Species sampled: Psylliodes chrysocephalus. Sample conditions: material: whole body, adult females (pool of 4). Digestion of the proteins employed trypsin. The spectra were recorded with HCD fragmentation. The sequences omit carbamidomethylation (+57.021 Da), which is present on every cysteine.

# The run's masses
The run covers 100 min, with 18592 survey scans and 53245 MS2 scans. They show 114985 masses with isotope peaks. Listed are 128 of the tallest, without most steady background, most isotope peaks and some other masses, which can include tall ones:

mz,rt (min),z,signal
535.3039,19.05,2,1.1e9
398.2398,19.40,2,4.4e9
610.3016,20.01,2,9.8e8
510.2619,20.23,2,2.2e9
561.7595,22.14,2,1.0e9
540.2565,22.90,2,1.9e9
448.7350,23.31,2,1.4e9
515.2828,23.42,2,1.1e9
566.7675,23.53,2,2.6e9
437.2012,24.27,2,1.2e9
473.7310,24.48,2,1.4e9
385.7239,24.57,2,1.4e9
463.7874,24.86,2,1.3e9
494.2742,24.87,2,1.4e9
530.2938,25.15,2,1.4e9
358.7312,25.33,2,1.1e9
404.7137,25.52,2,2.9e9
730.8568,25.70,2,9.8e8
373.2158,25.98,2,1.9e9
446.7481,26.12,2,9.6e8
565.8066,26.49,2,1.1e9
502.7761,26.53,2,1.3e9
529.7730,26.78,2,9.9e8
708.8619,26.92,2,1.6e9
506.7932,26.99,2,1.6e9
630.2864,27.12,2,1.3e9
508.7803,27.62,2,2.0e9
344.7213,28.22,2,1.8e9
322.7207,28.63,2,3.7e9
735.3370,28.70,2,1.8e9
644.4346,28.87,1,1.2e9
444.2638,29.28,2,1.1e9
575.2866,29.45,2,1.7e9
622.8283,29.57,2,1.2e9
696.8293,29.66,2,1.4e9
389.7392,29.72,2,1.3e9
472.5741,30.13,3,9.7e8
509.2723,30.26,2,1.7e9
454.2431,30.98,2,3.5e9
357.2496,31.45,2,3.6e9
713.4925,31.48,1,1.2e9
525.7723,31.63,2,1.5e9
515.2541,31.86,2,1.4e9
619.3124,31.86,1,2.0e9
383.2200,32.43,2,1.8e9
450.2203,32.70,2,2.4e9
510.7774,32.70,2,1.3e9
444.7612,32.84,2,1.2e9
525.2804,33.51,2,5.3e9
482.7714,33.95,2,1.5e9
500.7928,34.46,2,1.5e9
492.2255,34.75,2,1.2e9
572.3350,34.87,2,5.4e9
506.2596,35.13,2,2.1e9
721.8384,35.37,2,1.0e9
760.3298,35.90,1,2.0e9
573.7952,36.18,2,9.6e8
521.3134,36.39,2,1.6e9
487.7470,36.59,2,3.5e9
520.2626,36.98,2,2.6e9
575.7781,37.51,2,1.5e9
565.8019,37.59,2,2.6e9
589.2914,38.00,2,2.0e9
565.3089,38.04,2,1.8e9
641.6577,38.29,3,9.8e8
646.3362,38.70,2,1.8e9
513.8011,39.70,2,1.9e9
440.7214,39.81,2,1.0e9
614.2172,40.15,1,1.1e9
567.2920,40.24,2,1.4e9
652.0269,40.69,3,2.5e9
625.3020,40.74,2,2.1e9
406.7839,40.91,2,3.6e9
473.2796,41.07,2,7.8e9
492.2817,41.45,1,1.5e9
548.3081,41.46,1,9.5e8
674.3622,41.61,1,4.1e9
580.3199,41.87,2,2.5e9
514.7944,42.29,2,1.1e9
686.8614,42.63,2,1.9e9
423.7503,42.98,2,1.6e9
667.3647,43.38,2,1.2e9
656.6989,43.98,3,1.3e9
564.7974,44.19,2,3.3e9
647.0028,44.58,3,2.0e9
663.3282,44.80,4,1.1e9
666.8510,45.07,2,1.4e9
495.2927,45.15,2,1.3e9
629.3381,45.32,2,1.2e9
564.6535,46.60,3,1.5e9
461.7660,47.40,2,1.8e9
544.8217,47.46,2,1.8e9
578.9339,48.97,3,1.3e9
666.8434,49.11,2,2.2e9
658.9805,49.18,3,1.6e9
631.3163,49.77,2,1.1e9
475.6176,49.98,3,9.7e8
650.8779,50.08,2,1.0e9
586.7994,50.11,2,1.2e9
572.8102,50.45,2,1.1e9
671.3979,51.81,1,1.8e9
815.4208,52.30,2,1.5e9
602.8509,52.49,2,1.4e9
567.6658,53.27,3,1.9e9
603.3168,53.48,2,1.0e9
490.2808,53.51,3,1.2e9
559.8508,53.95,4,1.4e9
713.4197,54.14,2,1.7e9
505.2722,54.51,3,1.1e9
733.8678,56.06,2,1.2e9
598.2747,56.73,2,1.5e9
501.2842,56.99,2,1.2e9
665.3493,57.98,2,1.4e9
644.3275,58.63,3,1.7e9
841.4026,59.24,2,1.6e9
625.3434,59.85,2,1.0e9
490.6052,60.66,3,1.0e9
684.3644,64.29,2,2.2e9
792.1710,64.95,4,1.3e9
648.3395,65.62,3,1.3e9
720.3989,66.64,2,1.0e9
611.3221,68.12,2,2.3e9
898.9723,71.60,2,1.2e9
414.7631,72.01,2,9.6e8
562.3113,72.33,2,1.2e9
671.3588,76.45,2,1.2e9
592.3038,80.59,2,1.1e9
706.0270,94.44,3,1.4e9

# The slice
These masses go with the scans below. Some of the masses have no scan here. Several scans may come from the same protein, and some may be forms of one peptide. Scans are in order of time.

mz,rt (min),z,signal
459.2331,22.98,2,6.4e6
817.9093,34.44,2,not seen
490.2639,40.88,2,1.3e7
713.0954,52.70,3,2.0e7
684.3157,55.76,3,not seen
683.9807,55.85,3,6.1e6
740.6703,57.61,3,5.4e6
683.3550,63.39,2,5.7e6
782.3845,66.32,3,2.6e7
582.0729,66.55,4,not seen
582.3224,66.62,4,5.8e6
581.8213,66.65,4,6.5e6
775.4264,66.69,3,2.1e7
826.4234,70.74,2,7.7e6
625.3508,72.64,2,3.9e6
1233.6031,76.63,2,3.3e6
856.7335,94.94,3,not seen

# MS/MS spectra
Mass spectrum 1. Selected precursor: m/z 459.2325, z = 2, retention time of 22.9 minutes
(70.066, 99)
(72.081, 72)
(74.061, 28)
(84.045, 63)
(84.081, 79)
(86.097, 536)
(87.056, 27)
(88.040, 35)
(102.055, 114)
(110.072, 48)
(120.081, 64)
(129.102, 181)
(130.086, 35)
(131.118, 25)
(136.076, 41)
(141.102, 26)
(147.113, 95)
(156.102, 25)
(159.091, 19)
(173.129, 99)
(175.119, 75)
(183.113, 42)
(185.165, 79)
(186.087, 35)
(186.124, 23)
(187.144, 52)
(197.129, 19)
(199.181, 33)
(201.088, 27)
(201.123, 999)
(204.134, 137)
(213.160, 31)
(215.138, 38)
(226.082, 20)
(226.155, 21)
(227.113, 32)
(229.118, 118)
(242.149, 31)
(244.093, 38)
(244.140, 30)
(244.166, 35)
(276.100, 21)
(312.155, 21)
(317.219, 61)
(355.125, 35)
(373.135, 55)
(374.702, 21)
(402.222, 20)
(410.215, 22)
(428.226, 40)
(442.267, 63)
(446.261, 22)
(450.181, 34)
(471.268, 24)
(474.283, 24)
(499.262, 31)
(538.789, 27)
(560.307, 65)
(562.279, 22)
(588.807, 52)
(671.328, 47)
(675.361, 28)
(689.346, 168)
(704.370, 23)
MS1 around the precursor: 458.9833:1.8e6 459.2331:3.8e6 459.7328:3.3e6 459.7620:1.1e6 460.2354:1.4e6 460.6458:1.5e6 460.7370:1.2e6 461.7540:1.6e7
Peak annotations: 147.113 [y1] | 204.134 [y2] | 317.219 [y3] | 446.261 [y4] | 560.307 [y5] | 689.346 [y6] | 229.118 [b2] | 129.102 [y1-18] | 130.086 [y1-17] | 186.124 [y2-18] | 88.040 [a1] | 201.123 [a2] | 226.082 [int(EN-18)] | 244.093 [int(EN)] | 355.125 [int(ENE-18)] | 373.135 [int(ENE)] | 84.045 [imm E-18] | 84.081 [imm K-17] | 86.097 [imm L/I] | 87.056 [imm N] | 102.055 [imm E]
Assignment: DIENEIGK
Conf.: secure
Lower-ranked matches: -

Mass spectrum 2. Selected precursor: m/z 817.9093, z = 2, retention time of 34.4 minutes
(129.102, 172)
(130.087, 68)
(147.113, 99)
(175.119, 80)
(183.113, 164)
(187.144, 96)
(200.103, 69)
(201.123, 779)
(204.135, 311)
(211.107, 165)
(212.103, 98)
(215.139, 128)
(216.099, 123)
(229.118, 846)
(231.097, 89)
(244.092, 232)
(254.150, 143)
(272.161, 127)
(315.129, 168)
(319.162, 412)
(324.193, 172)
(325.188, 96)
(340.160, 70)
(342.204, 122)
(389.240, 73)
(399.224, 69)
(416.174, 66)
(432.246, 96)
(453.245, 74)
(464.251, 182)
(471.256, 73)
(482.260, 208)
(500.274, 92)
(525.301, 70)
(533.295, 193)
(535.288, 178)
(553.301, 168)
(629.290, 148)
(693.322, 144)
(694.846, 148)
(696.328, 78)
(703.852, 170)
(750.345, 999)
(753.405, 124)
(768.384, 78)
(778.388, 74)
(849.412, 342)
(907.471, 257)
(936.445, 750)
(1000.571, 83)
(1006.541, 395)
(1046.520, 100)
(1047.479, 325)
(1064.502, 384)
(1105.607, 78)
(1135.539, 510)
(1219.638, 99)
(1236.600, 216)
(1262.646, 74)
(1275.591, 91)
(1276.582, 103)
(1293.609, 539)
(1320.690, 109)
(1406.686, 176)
Peak annotations: 147.113 [y1] | 204.135 [y2] | 319.162 [y3] | 432.246 [y4] | 533.295 [y5] | 693.322 [y6] | 750.345 [y7] | 849.412 [y8] | 936.445 [y9] | 1064.502 [y10] | 1135.539 [y11] | 1236.600 [y12] | 1293.609 [y13] | 1406.686 [y14] | 703.852 [y14^2] | 229.118 [b2] | 342.204 [b3] | 399.224 [b4] | 500.274 [b5] | 129.102 [y1-18] | 130.087 [y1-17] | 1047.479 [y10-17] | 1275.591 [y13-18] | 1276.582 [y13-17] | 694.846 [y14-18^2] | 211.107 [b2-18] | 324.193 [b3-18] | 482.260 [b5-18] | 553.301 [b6-18] | 768.384 [b8-18] | 201.123 [a2] | 187.144 [int(TI-28)] | 200.103 [int(AQ)] | 215.139 [int(TI)] | 216.099 [int(QS)] | 254.150 [int(LGT-18)] | 272.161 [int(LGT)]
Assignment: EVLGTAQSVGCTIDGK
Conf.: secure
Lower-ranked matches: -

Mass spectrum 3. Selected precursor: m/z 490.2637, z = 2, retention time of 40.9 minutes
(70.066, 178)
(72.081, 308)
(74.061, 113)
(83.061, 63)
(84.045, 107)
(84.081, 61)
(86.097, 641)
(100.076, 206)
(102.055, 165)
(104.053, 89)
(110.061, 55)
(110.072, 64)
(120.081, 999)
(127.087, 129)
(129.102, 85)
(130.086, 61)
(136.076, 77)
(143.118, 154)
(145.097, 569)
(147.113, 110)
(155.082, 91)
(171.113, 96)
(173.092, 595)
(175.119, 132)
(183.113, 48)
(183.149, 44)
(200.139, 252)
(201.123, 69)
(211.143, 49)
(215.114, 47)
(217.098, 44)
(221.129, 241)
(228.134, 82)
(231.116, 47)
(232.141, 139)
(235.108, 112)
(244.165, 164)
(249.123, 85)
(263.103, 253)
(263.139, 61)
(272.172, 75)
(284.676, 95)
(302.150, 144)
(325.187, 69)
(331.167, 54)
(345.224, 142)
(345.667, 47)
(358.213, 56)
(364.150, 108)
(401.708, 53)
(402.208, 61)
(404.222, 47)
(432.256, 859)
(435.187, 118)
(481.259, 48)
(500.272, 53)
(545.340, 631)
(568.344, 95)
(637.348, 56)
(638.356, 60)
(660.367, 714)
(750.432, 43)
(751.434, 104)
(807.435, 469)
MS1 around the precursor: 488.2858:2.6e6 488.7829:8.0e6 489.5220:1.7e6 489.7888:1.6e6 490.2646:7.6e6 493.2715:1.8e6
Peak annotations: 175.119 [y1] | 232.141 [y2] | 345.224 [y3] | 432.256 [y4] | 545.340 [y5] | 660.367 [y6] | 807.435 [y7] | 404.222 [y7^2] | 173.092 [b2] | 435.187 [b4] | 215.114 [y2-17] | 155.082 [b2-18] | 302.150 [b3-18] | 145.097 [a2] | 481.259 [prec-18^2] | 143.118 [int(IG-28)] | 171.113 [int(IG)] | 183.113 [int(IS-18)] | 201.123 [int(IS)] | 221.129 [int(TF-28)] | 235.108 [int(FD-28)] | 249.123 [int(TF)] | 263.103 [int(FD)] | 364.150 [int(TFD)] | 74.061 [imm T] | 86.097 [imm L/I] | 120.081 [imm F]
Assignment: ATFDISIGR
Conf.: secure
Lower-ranked matches: -

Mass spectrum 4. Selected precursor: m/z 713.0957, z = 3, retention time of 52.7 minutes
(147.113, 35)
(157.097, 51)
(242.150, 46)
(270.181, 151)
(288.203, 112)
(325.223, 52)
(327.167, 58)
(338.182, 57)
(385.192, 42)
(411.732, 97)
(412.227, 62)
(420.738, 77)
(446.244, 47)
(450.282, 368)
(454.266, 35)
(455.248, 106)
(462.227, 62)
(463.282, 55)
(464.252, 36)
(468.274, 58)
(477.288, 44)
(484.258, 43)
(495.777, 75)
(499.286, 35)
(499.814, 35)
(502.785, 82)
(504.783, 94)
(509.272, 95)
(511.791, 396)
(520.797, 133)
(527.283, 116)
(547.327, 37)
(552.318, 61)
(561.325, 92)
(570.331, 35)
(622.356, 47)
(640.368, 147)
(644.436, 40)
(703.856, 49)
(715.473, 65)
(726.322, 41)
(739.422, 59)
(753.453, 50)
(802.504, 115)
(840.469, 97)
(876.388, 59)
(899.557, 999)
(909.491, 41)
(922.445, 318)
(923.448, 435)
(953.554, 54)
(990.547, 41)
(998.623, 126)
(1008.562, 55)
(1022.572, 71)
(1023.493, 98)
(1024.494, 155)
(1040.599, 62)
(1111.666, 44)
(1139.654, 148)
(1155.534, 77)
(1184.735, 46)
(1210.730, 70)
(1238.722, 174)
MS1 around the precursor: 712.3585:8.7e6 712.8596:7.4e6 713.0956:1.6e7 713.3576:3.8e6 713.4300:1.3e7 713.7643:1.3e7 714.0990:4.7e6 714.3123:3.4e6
Peak annotations: 147.113 [y1] | 644.436 [y6] | 715.473 [y7] | 802.504 [y8] | 899.557 [y9] | 450.282 [y9^2] | 998.623 [y10] | 499.814 [y10^2] | 242.150 [b2] | 1139.654 [b10] | 570.331 [b10^2] | 1238.722 [b11] | 338.182 [b3-18] | 1008.562 [b9-18] | 504.783 [b9-18^2] | 561.325 [b10-18^2] | 1111.666 [a10] | 1210.730 [a11] | 327.167 [int(PSAA)] | 527.283 [int(PSAASL)]
Assignment: IQNRQATITIVPSAASLIIK
Conf.: favoured
Lower-ranked matches: -

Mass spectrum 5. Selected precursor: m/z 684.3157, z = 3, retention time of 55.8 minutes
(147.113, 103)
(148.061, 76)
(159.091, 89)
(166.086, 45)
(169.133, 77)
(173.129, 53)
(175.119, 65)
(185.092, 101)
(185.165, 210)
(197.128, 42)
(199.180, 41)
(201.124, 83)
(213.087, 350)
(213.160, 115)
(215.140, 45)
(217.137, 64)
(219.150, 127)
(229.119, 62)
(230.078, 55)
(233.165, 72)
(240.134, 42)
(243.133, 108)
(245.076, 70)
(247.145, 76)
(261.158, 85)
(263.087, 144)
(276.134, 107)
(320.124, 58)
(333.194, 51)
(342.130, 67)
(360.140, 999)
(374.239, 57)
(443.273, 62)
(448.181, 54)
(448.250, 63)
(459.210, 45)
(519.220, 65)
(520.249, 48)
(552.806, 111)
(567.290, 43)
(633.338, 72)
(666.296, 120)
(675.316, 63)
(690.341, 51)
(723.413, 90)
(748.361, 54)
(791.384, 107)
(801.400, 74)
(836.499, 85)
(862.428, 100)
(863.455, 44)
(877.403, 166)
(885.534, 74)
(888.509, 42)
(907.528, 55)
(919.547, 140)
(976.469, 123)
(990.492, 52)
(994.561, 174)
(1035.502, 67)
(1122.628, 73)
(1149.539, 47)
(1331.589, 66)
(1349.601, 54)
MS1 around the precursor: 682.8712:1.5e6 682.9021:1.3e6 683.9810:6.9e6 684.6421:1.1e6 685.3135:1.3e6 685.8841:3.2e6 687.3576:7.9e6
Peak annotations: 148.061 [y1] | 263.087 [y2] | 360.140 [y3] | 459.210 [y4] | 520.249 [b5] | 633.338 [b6] | 748.361 [b7] | 877.403 [b8] | 976.469 [b9] | 1349.601 [b13] | 245.076 [y2-18] | 342.130 [y3-18] | 1331.589 [b13-18] | 666.296 [b13-18^2]
Assignment: APHDVIDEVNDGSIEVPDE picked at isotope +1
Conf.: secure
Lower-ranked matches: -

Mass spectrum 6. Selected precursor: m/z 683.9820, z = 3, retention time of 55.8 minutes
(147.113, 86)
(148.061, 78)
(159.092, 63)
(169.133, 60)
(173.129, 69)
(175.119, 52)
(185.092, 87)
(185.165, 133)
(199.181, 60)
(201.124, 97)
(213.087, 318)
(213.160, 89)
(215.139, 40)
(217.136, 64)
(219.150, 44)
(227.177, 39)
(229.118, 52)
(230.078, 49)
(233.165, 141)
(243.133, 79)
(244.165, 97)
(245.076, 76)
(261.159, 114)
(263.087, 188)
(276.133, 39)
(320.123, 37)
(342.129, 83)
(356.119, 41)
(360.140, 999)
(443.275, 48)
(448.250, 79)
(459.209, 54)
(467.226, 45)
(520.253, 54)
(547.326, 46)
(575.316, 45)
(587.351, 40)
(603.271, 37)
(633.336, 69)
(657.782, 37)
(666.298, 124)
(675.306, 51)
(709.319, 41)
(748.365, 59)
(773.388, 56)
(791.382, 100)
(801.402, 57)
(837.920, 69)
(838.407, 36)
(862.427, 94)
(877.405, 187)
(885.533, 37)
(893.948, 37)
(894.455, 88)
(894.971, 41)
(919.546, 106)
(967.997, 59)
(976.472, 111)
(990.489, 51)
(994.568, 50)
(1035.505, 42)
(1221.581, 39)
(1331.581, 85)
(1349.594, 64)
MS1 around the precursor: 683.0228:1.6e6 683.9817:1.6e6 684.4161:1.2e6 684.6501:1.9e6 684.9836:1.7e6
Peak annotations: 148.061 [y1] | 263.087 [y2] | 360.140 [y3] | 459.209 [y4] | 520.253 [b5] | 633.336 [b6] | 748.365 [b7] | 877.405 [b8] | 976.472 [b9] | 603.271 [b11^2] | 1349.594 [b13] | 675.306 [b13^2] | 245.076 [y2-18] | 342.129 [y3-18] | 1331.581 [b13-18] | 666.298 [b13-18^2] | 173.129 [int(SI-28)] | 185.092 [int(PD-28)] | 185.165 [int(VI-28)] | 201.124 [int(SI)] | 213.087 [int(PD)] | 213.160 [int(VI)] | 215.139 [int(IE-28)] | 229.118 [int(ID)] | 230.078 [int(ND)] | 243.133 [int(IE)]
Assignment: APHDVIDEVNDGSIEVPDE
Conf.: secure
Lower-ranked matches: -

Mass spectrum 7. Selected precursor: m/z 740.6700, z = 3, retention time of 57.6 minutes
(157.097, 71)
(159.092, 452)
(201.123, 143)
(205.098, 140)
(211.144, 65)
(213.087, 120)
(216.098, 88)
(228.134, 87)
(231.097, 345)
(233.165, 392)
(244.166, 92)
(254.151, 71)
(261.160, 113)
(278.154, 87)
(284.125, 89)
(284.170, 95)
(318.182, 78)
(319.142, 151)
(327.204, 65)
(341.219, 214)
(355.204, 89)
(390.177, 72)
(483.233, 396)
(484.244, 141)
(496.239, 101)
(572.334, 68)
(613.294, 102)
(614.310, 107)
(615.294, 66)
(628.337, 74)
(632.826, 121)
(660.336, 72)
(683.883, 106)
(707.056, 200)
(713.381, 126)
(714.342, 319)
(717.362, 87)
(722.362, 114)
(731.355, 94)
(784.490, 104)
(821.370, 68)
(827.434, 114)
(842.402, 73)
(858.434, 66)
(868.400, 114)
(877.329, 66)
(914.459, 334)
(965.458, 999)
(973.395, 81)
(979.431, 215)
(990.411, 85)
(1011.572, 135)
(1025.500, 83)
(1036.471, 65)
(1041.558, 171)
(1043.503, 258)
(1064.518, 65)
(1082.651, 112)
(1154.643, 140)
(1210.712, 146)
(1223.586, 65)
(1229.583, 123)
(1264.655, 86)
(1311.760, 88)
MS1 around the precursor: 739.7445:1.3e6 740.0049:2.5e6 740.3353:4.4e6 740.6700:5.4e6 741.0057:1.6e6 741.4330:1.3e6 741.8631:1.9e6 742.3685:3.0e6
Peak annotations: 284.170 [y2] | 355.204 [y3] | 484.244 [y4] | 613.294 [y5] | 714.342 [y6] | 827.434 [y7] | 914.459 [y8] | 1043.503 [y9] | 1229.583 [y10] | 615.294 [y10^2] | 1036.471 [y18^2] | 205.098 [b2] | 319.142 [b3] | 390.177 [b4] | 877.329 [b8] | 990.411 [b9] | 1025.500 [y9-18] | 973.395 [b9-17] | 159.092 [imm W]
Assignment: FGNAEQDDLWESLTEEAHK picked at isotope +1
Conf.: secure
Lower-ranked matches: -

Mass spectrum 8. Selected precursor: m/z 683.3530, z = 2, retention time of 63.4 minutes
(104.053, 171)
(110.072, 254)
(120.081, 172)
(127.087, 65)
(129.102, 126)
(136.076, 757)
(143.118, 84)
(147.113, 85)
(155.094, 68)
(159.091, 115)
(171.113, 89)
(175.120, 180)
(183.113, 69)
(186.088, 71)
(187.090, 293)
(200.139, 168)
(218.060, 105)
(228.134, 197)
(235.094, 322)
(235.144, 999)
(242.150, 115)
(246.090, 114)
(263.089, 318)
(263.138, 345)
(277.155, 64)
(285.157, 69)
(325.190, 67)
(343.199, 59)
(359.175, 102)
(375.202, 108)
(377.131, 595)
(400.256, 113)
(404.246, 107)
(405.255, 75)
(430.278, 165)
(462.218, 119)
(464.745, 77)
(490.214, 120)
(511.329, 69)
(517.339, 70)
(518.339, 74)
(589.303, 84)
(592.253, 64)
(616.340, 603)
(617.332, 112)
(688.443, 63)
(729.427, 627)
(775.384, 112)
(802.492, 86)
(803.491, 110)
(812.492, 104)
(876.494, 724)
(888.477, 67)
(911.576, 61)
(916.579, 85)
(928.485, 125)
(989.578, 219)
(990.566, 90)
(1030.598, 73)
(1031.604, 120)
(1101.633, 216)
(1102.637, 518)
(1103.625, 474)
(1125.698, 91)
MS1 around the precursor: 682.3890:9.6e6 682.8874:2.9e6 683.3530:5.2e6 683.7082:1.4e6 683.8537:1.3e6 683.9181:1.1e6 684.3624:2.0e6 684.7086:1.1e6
Peak annotations: 175.120 [y1] | 430.278 [y4] | 616.340 [y6] | 729.427 [y7] | 876.494 [y8] | 989.578 [y9] | 1103.625 [y10] | 263.089 [b2] | 377.131 [b3] | 490.214 [b4] | 235.094 [a2] | 462.218 [a4] | 359.175 [int(MNL)] | 375.202 [int(NLF)] | 104.053 [imm M] | 120.081 [imm F]
Assignment: MMNLFLGEGVVR
Conf.: secure
Lower-ranked matches: -

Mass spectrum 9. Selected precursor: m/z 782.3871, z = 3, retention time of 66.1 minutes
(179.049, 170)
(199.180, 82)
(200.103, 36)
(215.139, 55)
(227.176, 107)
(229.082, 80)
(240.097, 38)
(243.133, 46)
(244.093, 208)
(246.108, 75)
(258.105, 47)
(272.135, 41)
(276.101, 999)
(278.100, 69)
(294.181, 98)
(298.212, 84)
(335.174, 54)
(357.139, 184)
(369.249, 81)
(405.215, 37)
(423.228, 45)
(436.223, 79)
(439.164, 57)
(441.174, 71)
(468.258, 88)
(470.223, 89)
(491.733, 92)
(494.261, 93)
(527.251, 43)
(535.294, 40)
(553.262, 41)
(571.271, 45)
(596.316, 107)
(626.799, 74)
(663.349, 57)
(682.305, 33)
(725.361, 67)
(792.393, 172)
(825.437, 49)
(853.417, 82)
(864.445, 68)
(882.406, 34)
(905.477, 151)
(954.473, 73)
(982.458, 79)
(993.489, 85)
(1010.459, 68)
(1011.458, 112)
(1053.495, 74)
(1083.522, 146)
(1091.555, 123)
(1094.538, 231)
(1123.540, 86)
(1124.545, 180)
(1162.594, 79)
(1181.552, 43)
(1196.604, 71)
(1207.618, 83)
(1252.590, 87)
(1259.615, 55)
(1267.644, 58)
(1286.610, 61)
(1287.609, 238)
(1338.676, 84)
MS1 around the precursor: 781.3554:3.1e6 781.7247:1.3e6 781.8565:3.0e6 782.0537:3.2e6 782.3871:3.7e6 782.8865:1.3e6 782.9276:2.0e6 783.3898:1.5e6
Peak annotations: none
Assignment: not identified

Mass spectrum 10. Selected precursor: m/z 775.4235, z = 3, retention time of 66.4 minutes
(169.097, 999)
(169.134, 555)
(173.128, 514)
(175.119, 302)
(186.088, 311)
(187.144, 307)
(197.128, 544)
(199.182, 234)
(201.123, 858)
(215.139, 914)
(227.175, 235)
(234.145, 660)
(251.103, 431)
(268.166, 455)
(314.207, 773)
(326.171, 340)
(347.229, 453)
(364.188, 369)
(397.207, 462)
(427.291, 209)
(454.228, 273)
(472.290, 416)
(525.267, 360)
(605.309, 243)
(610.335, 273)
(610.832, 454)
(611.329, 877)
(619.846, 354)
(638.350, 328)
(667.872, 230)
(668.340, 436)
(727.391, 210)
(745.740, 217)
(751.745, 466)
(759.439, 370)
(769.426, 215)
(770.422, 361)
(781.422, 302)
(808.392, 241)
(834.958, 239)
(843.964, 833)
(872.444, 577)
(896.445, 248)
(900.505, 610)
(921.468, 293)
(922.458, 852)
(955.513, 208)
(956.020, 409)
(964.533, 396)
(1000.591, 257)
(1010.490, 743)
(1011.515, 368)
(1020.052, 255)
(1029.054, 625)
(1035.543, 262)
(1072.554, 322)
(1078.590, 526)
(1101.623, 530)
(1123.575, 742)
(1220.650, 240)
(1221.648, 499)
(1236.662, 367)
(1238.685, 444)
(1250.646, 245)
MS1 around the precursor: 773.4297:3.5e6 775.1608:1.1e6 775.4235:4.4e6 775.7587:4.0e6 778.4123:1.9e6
Peak annotations: 234.145 [y2] | 347.229 [y3] | 759.439 [y7] | 1101.623 [y10] | 1238.685 [y11] | 619.846 [y11^2] | 770.422 [y14^2] | 843.964 [y15^2] | 900.505 [y16^2] | 964.533 [y17^2] | 1029.054 [y18^2] | 1078.590 [y19^2] | 751.745 [y20^3] | 169.097 [b2] | 268.166 [b3] | 397.207 [b4] | 525.267 [b5] | 638.350 [b6] | 872.444 [b8] | 215.139 [y4-17^2] | 1221.648 [y11-17] | 611.329 [y11-17^2] | 667.872 [y12-17^2] | 834.958 [y15-18^2] | 956.020 [y17-17^2] | 1020.052 [y18-18^2] | 769.426 [prec-18^3] | 169.134 [int(PV-28)] | 173.128 [int(LS-28)] | 186.088 [int(AN)] | 197.128 [int(PV)] | 201.123 [int(LS)] | 326.171 [int(PVE)] | 454.228 [int(PVEQ)]
Assignment: APVEQIFSTIHTQIANQVLSK
Conf.: secure
Lower-ranked matches: -

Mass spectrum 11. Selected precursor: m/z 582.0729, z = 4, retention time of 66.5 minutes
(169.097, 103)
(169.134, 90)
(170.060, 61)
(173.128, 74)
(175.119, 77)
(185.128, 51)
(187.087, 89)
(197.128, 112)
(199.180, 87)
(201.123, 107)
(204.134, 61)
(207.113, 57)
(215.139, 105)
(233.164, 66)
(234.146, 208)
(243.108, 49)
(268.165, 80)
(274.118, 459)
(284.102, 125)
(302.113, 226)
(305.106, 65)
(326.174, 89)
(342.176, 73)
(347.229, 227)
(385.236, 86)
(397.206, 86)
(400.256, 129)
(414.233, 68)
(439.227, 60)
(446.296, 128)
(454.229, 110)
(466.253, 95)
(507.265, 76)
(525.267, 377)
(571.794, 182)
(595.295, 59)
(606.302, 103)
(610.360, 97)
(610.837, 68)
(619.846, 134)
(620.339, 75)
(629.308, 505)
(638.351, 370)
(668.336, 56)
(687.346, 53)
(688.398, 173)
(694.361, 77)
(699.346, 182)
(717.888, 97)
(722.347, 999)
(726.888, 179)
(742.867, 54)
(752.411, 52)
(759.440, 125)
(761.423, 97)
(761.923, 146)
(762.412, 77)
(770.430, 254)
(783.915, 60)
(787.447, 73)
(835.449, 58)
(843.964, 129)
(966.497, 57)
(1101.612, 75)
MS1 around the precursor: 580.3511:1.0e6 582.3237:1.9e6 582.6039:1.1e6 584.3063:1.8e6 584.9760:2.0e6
Peak annotations: 234.146 [y2] | 347.229 [y3] | 446.296 [y4] | 688.398 [y6] | 759.440 [y7] | 619.846 [y11^2] | 770.430 [y14^2] | 843.964 [y15^2] | 169.097 [b2] | 268.165 [b3] | 397.206 [b4] | 525.267 [b5] | 638.351 [b6] | 215.139 [y4-17^2] | 610.837 [y11-18^2] | 761.423 [y14-18^2] | 761.923 [y14-17^2] | 835.449 [y15-17^2] | 620.339 [b6-18] | 610.360 [a6] | 326.174 [int(PVE)] | 342.176 [int(NQV)] | 414.233 [int(TQIA)] | 439.227 [int(STIH)] | 454.229 [int(PVEQ)]
Assignment: APVEQIFSTIHTQIANQVLSK picked at isotope +1
Conf.: secure
Lower-ranked matches: -

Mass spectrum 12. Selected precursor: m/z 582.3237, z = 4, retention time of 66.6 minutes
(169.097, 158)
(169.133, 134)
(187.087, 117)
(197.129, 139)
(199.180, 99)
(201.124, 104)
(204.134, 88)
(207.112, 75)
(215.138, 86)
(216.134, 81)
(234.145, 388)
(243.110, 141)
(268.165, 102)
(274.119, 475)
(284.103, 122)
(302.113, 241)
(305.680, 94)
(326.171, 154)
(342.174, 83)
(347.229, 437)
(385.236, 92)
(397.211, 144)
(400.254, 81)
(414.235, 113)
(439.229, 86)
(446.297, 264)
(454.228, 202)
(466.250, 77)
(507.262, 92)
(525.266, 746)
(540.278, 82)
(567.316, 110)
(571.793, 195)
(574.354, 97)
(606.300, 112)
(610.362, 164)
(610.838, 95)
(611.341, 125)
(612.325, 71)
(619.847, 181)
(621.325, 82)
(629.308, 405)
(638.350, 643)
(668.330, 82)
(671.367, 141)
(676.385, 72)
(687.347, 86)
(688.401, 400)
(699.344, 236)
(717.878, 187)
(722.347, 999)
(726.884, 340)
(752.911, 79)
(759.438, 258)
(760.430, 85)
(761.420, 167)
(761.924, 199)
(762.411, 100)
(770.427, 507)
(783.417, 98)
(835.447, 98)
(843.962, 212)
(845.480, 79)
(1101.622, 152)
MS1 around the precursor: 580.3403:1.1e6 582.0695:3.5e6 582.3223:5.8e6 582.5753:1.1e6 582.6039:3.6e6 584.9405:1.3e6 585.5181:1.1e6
Peak annotations: 234.145 [y2] | 347.229 [y3] | 446.297 [y4] | 574.354 [y5] | 688.401 [y6] | 759.438 [y7] | 1101.622 [y10] | 619.847 [y11^2] | 676.385 [y12^2] | 770.427 [y14^2] | 843.962 [y15^2] | 169.097 [b2] | 268.165 [b3] | 397.211 [b4] | 525.266 [b5] | 638.350 [b6] | 612.325 [b11^2] | 726.884 [b13^2] | 783.417 [b14^2] | 216.134 [y2-18] | 215.138 [y4-17^2] | 671.367 [y6-17] | 610.838 [y11-18^2] | 611.341 [y11-17^2] | 761.420 [y14-18^2] | 761.924 [y14-17^2] | 835.447 [y15-17^2] | 507.262 [b5-18] | 621.325 [b6-17] | 717.878 [b13-18^2] | 169.133 [int(PV-28)] | 197.129 [int(PV)] | 201.124 [int(LS)] | 243.110 [int(NQ)] | 326.171 [int(PVE)] | 342.174 [int(NQV)] | 414.235 [int(TQIA)] | 439.229 [int(STIH)] | 454.228 [int(PVEQ)] | 567.316 [int(PVEQI)]
Assignment: APVEQIFSTIHTQIANQVLSK picked at isotope +2
Conf.: secure
Lower-ranked matches: -

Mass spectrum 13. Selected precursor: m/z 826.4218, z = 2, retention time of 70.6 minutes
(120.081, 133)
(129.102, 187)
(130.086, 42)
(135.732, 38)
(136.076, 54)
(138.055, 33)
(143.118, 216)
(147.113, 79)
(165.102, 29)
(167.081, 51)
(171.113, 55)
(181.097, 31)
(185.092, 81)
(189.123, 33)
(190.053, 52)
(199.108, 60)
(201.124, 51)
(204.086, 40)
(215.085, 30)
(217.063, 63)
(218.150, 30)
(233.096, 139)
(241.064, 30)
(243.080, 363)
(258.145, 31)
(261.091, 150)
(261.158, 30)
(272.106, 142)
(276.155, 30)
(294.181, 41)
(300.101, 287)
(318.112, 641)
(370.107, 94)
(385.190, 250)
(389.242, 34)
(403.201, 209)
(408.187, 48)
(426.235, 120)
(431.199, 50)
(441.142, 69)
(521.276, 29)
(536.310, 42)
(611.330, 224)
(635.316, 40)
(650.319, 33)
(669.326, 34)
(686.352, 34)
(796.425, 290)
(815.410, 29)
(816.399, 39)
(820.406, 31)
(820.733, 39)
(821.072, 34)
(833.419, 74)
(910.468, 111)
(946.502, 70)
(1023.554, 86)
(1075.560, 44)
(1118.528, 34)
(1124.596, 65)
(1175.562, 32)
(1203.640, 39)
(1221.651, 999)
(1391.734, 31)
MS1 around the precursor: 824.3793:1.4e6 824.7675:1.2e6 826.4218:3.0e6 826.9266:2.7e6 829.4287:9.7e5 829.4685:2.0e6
Peak annotations: 147.113 [y1] | 276.155 [y2] | 389.242 [y3] | 536.310 [y4] | 796.425 [y6] | 910.468 [y7] | 1023.554 [y8] | 1124.596 [y9] | 1221.651 [y10] | 611.330 [y10^2] | 261.091 [b2] | 318.112 [b3] | 431.199 [b4] | 129.102 [y1-18] | 130.086 [y1-17] | 258.145 [y2-18] | 1203.640 [y10-18] | 243.080 [b2-18] | 300.101 [b3-18] | 233.096 [a2] | 403.201 [a4] | 143.118 [int(GI-28)] | 171.113 [int(GI)] | 181.097 [int(PT-18)] | 199.108 [int(PT)] | 261.158 [int(FI)] | 426.235 [int(PTLN)] | 521.276 [int(PYFI)] | 650.319 [int(PYFIE)] | 686.352 [int(PTLNPY)] | 120.081 [imm F] | 136.076 [imm Y]
Assignment: EMGIPTLNPYFIEK
Conf.: secure
Lower-ranked matches: -

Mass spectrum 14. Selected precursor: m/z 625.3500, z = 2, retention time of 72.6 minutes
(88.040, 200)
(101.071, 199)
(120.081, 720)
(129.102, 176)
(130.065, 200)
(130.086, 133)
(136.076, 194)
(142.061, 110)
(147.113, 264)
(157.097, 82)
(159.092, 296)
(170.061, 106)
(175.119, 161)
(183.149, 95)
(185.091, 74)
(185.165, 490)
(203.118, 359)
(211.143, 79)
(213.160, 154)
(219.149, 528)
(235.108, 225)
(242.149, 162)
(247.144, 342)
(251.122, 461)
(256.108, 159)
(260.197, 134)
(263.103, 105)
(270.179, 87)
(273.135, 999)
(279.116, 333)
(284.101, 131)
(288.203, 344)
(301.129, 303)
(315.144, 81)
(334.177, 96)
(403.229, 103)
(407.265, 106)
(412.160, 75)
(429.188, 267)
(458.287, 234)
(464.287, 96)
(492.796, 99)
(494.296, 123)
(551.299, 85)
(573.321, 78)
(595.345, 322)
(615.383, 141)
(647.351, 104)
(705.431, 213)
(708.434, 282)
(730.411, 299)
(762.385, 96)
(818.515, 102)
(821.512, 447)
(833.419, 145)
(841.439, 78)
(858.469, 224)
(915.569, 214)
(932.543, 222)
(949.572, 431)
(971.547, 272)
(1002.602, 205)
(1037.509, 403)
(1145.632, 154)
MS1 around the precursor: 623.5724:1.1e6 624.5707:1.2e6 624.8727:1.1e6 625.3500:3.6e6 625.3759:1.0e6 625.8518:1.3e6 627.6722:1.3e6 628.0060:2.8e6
Peak annotations: 147.113 [y1] | 260.197 [y2] | 407.265 [y3] | 494.296 [y4] | 595.345 [y5] | 708.434 [y6] | 821.512 [y7] | 949.572 [y8] | 301.129 [b2] | 429.188 [b3] | 129.102 [y1-18] | 130.086 [y1-17] | 932.543 [y8-17] | 284.101 [b2-17] | 412.160 [b3-17] | 273.135 [a2] | 101.071 [imm Q] | 120.081 [imm F] | 159.092 [imm W]
Assignment: NWQLITSFLK
Conf.: secure
Lower-ranked matches: -
Probable second peptide in the scan: FMLQDVIDLR (2+), giving 175.119 [y1] | 279.116 [b2] | 288.203 [y2] | 403.229 [y3] | 615.383 [y5] | 730.411 [y6] | 858.469 [y7] | 971.547 [y8]

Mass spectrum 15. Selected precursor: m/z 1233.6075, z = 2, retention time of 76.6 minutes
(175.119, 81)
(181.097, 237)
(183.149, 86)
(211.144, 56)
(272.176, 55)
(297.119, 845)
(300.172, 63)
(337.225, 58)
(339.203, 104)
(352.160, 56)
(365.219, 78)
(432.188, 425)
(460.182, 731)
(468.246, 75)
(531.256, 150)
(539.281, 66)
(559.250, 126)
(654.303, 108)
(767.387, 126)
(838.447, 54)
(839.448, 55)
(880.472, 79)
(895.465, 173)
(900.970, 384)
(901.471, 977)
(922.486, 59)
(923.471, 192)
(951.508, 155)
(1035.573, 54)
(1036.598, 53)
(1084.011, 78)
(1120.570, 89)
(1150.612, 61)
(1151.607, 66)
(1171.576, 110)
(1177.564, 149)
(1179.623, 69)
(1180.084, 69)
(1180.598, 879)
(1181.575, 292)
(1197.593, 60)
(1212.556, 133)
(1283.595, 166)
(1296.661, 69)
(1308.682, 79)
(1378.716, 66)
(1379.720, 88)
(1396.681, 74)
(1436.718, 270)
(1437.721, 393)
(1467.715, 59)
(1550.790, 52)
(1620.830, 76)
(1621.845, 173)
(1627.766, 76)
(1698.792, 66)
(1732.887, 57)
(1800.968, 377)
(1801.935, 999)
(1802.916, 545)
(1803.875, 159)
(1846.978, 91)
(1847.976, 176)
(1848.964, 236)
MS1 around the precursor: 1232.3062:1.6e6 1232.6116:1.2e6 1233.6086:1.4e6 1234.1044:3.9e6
Peak annotations: 1212.556 [y10] | 1283.595 [y11] | 1396.681 [y12] | 1467.715 [y13] | 1627.766 [y14] | 1698.792 [y15] | 300.172 [b2] | 838.447 [b7] | 272.176 [a2] | 839.448 [b7+i]
Assignment: WLPIQEACALAGYQEMQDTLK picked at isotope +1
Conf.: favoured
Lower-ranked matches: -

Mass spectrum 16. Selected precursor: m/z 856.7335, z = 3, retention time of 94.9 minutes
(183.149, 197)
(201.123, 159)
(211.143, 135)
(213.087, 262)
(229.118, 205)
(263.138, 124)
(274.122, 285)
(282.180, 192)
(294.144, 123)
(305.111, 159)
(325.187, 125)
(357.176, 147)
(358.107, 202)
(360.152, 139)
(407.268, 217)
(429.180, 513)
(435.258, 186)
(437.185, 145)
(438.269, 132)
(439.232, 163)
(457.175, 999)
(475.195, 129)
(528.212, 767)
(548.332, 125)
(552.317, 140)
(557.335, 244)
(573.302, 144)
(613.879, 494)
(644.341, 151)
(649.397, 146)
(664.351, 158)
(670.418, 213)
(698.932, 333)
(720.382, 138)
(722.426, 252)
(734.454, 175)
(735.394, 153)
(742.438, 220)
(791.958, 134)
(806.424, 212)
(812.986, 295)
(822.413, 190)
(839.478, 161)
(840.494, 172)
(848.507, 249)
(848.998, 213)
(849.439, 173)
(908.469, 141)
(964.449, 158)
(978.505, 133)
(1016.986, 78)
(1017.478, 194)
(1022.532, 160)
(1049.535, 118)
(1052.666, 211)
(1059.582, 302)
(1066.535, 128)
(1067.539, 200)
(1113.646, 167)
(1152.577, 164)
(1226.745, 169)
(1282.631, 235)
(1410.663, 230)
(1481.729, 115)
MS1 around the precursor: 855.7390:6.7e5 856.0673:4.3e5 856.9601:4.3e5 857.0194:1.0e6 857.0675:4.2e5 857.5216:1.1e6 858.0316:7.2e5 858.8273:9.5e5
Peak annotations: 439.232 [y3] | 552.317 [y4] | 722.426 [y6] | 1022.532 [y8] | 1282.631 [y10] | 1410.663 [y12] | 1481.729 [y13] | 964.449 [y17^2] | 358.107 [b3] | 457.175 [b4] | 528.212 [b5] | 429.180 [a4] | 282.180 [int(AIP)]
Assignment: [Gln->pyro-Glu]-QDMVAIPDFSAGAMENWGLITYR
Conf.: probable
Lower-ranked matches: -

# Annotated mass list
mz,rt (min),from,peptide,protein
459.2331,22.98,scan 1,DIENEIGK,Uncharacterized protein (A0A9P0D2P6)
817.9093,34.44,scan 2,EVLGTAQSVGCTIDGK,Large ribosomal subunit protein uL11 (A0A9P0D3H5)
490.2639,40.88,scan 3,ATFDISIGR,Aminopeptidase (A0A9P0GDV7)
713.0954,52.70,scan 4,IQNRQATITIVPSAASLIIK (uncertain),-
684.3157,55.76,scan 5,APHDVIDEVNDGSIEVPDE picked at isotope +1,Large ribosomal subunit protein uL11 (A0A9P0D3H5)
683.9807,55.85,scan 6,APHDVIDEVNDGSIEVPDE,Large ribosomal subunit protein uL11 (A0A9P0D3H5)
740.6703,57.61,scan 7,FGNAEQDDLWESLTEEAHK picked at isotope +1,Aminopeptidase (A0A9P0GDV7)
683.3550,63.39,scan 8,MMNLFLGEGVVR,Aminopeptidase (A0A9P0GDV7)
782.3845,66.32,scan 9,no label,-
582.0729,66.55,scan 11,APVEQIFSTIHTQIANQVLSK picked at isotope +1,Uncharacterized protein (A0A9P0D2P6)
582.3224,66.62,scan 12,APVEQIFSTIHTQIANQVLSK picked at isotope +2,Uncharacterized protein (A0A9P0D2P6)
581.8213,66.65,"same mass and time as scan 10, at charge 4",APVEQIFSTIHTQIANQVLSK,Uncharacterized protein (A0A9P0D2P6)
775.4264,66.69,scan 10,APVEQIFSTIHTQIANQVLSK,Uncharacterized protein (A0A9P0D2P6)
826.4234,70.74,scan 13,EMGIPTLNPYFIEK,Uncharacterized protein (A0A9P0D2P6)
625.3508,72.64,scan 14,NWQLITSFLK,Aminopeptidase (A0A9P0GDV7)
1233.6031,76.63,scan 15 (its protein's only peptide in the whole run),WLPIQEACALAGYQEMQDTLK picked at isotope +1 (uncertain),"Bis(5'-nucleosyl)-tetraphosphatase [asymmetrical] (A0A9P0D9D2), if the peptide is right (rests on one peptide)"
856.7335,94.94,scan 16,[Gln->pyro-Glu]-QDMVAIPDFSAGAMENWGLITYR,Aminopeptidase (A0A9P0GDV7)

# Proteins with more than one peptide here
- Scans 1, 10, 11, 12 and 13: 3 peptides of Uncharacterized protein (PSYICH_LOCUS10436, A0A9P0D2P6). These scans cover residues 53-66, 195-202 and 217-237 of its 246 residues.
- Scans 2, 5 and 6: 2 peptides of Large ribosomal subunit protein uL11 (PSYICH_LOCUS11507, A0A9P0D3H5). These scans cover residues 131-165 of its 165 residues.
- Scans 3, 7, 8, 14 and 16: 5 peptides of Aminopeptidase (PSYICH_LOCUS12343, A0A9P0GDV7). These scans cover residues 174-182, 283-305, 425-436, 448-466 and 585-594 of its 918 residues.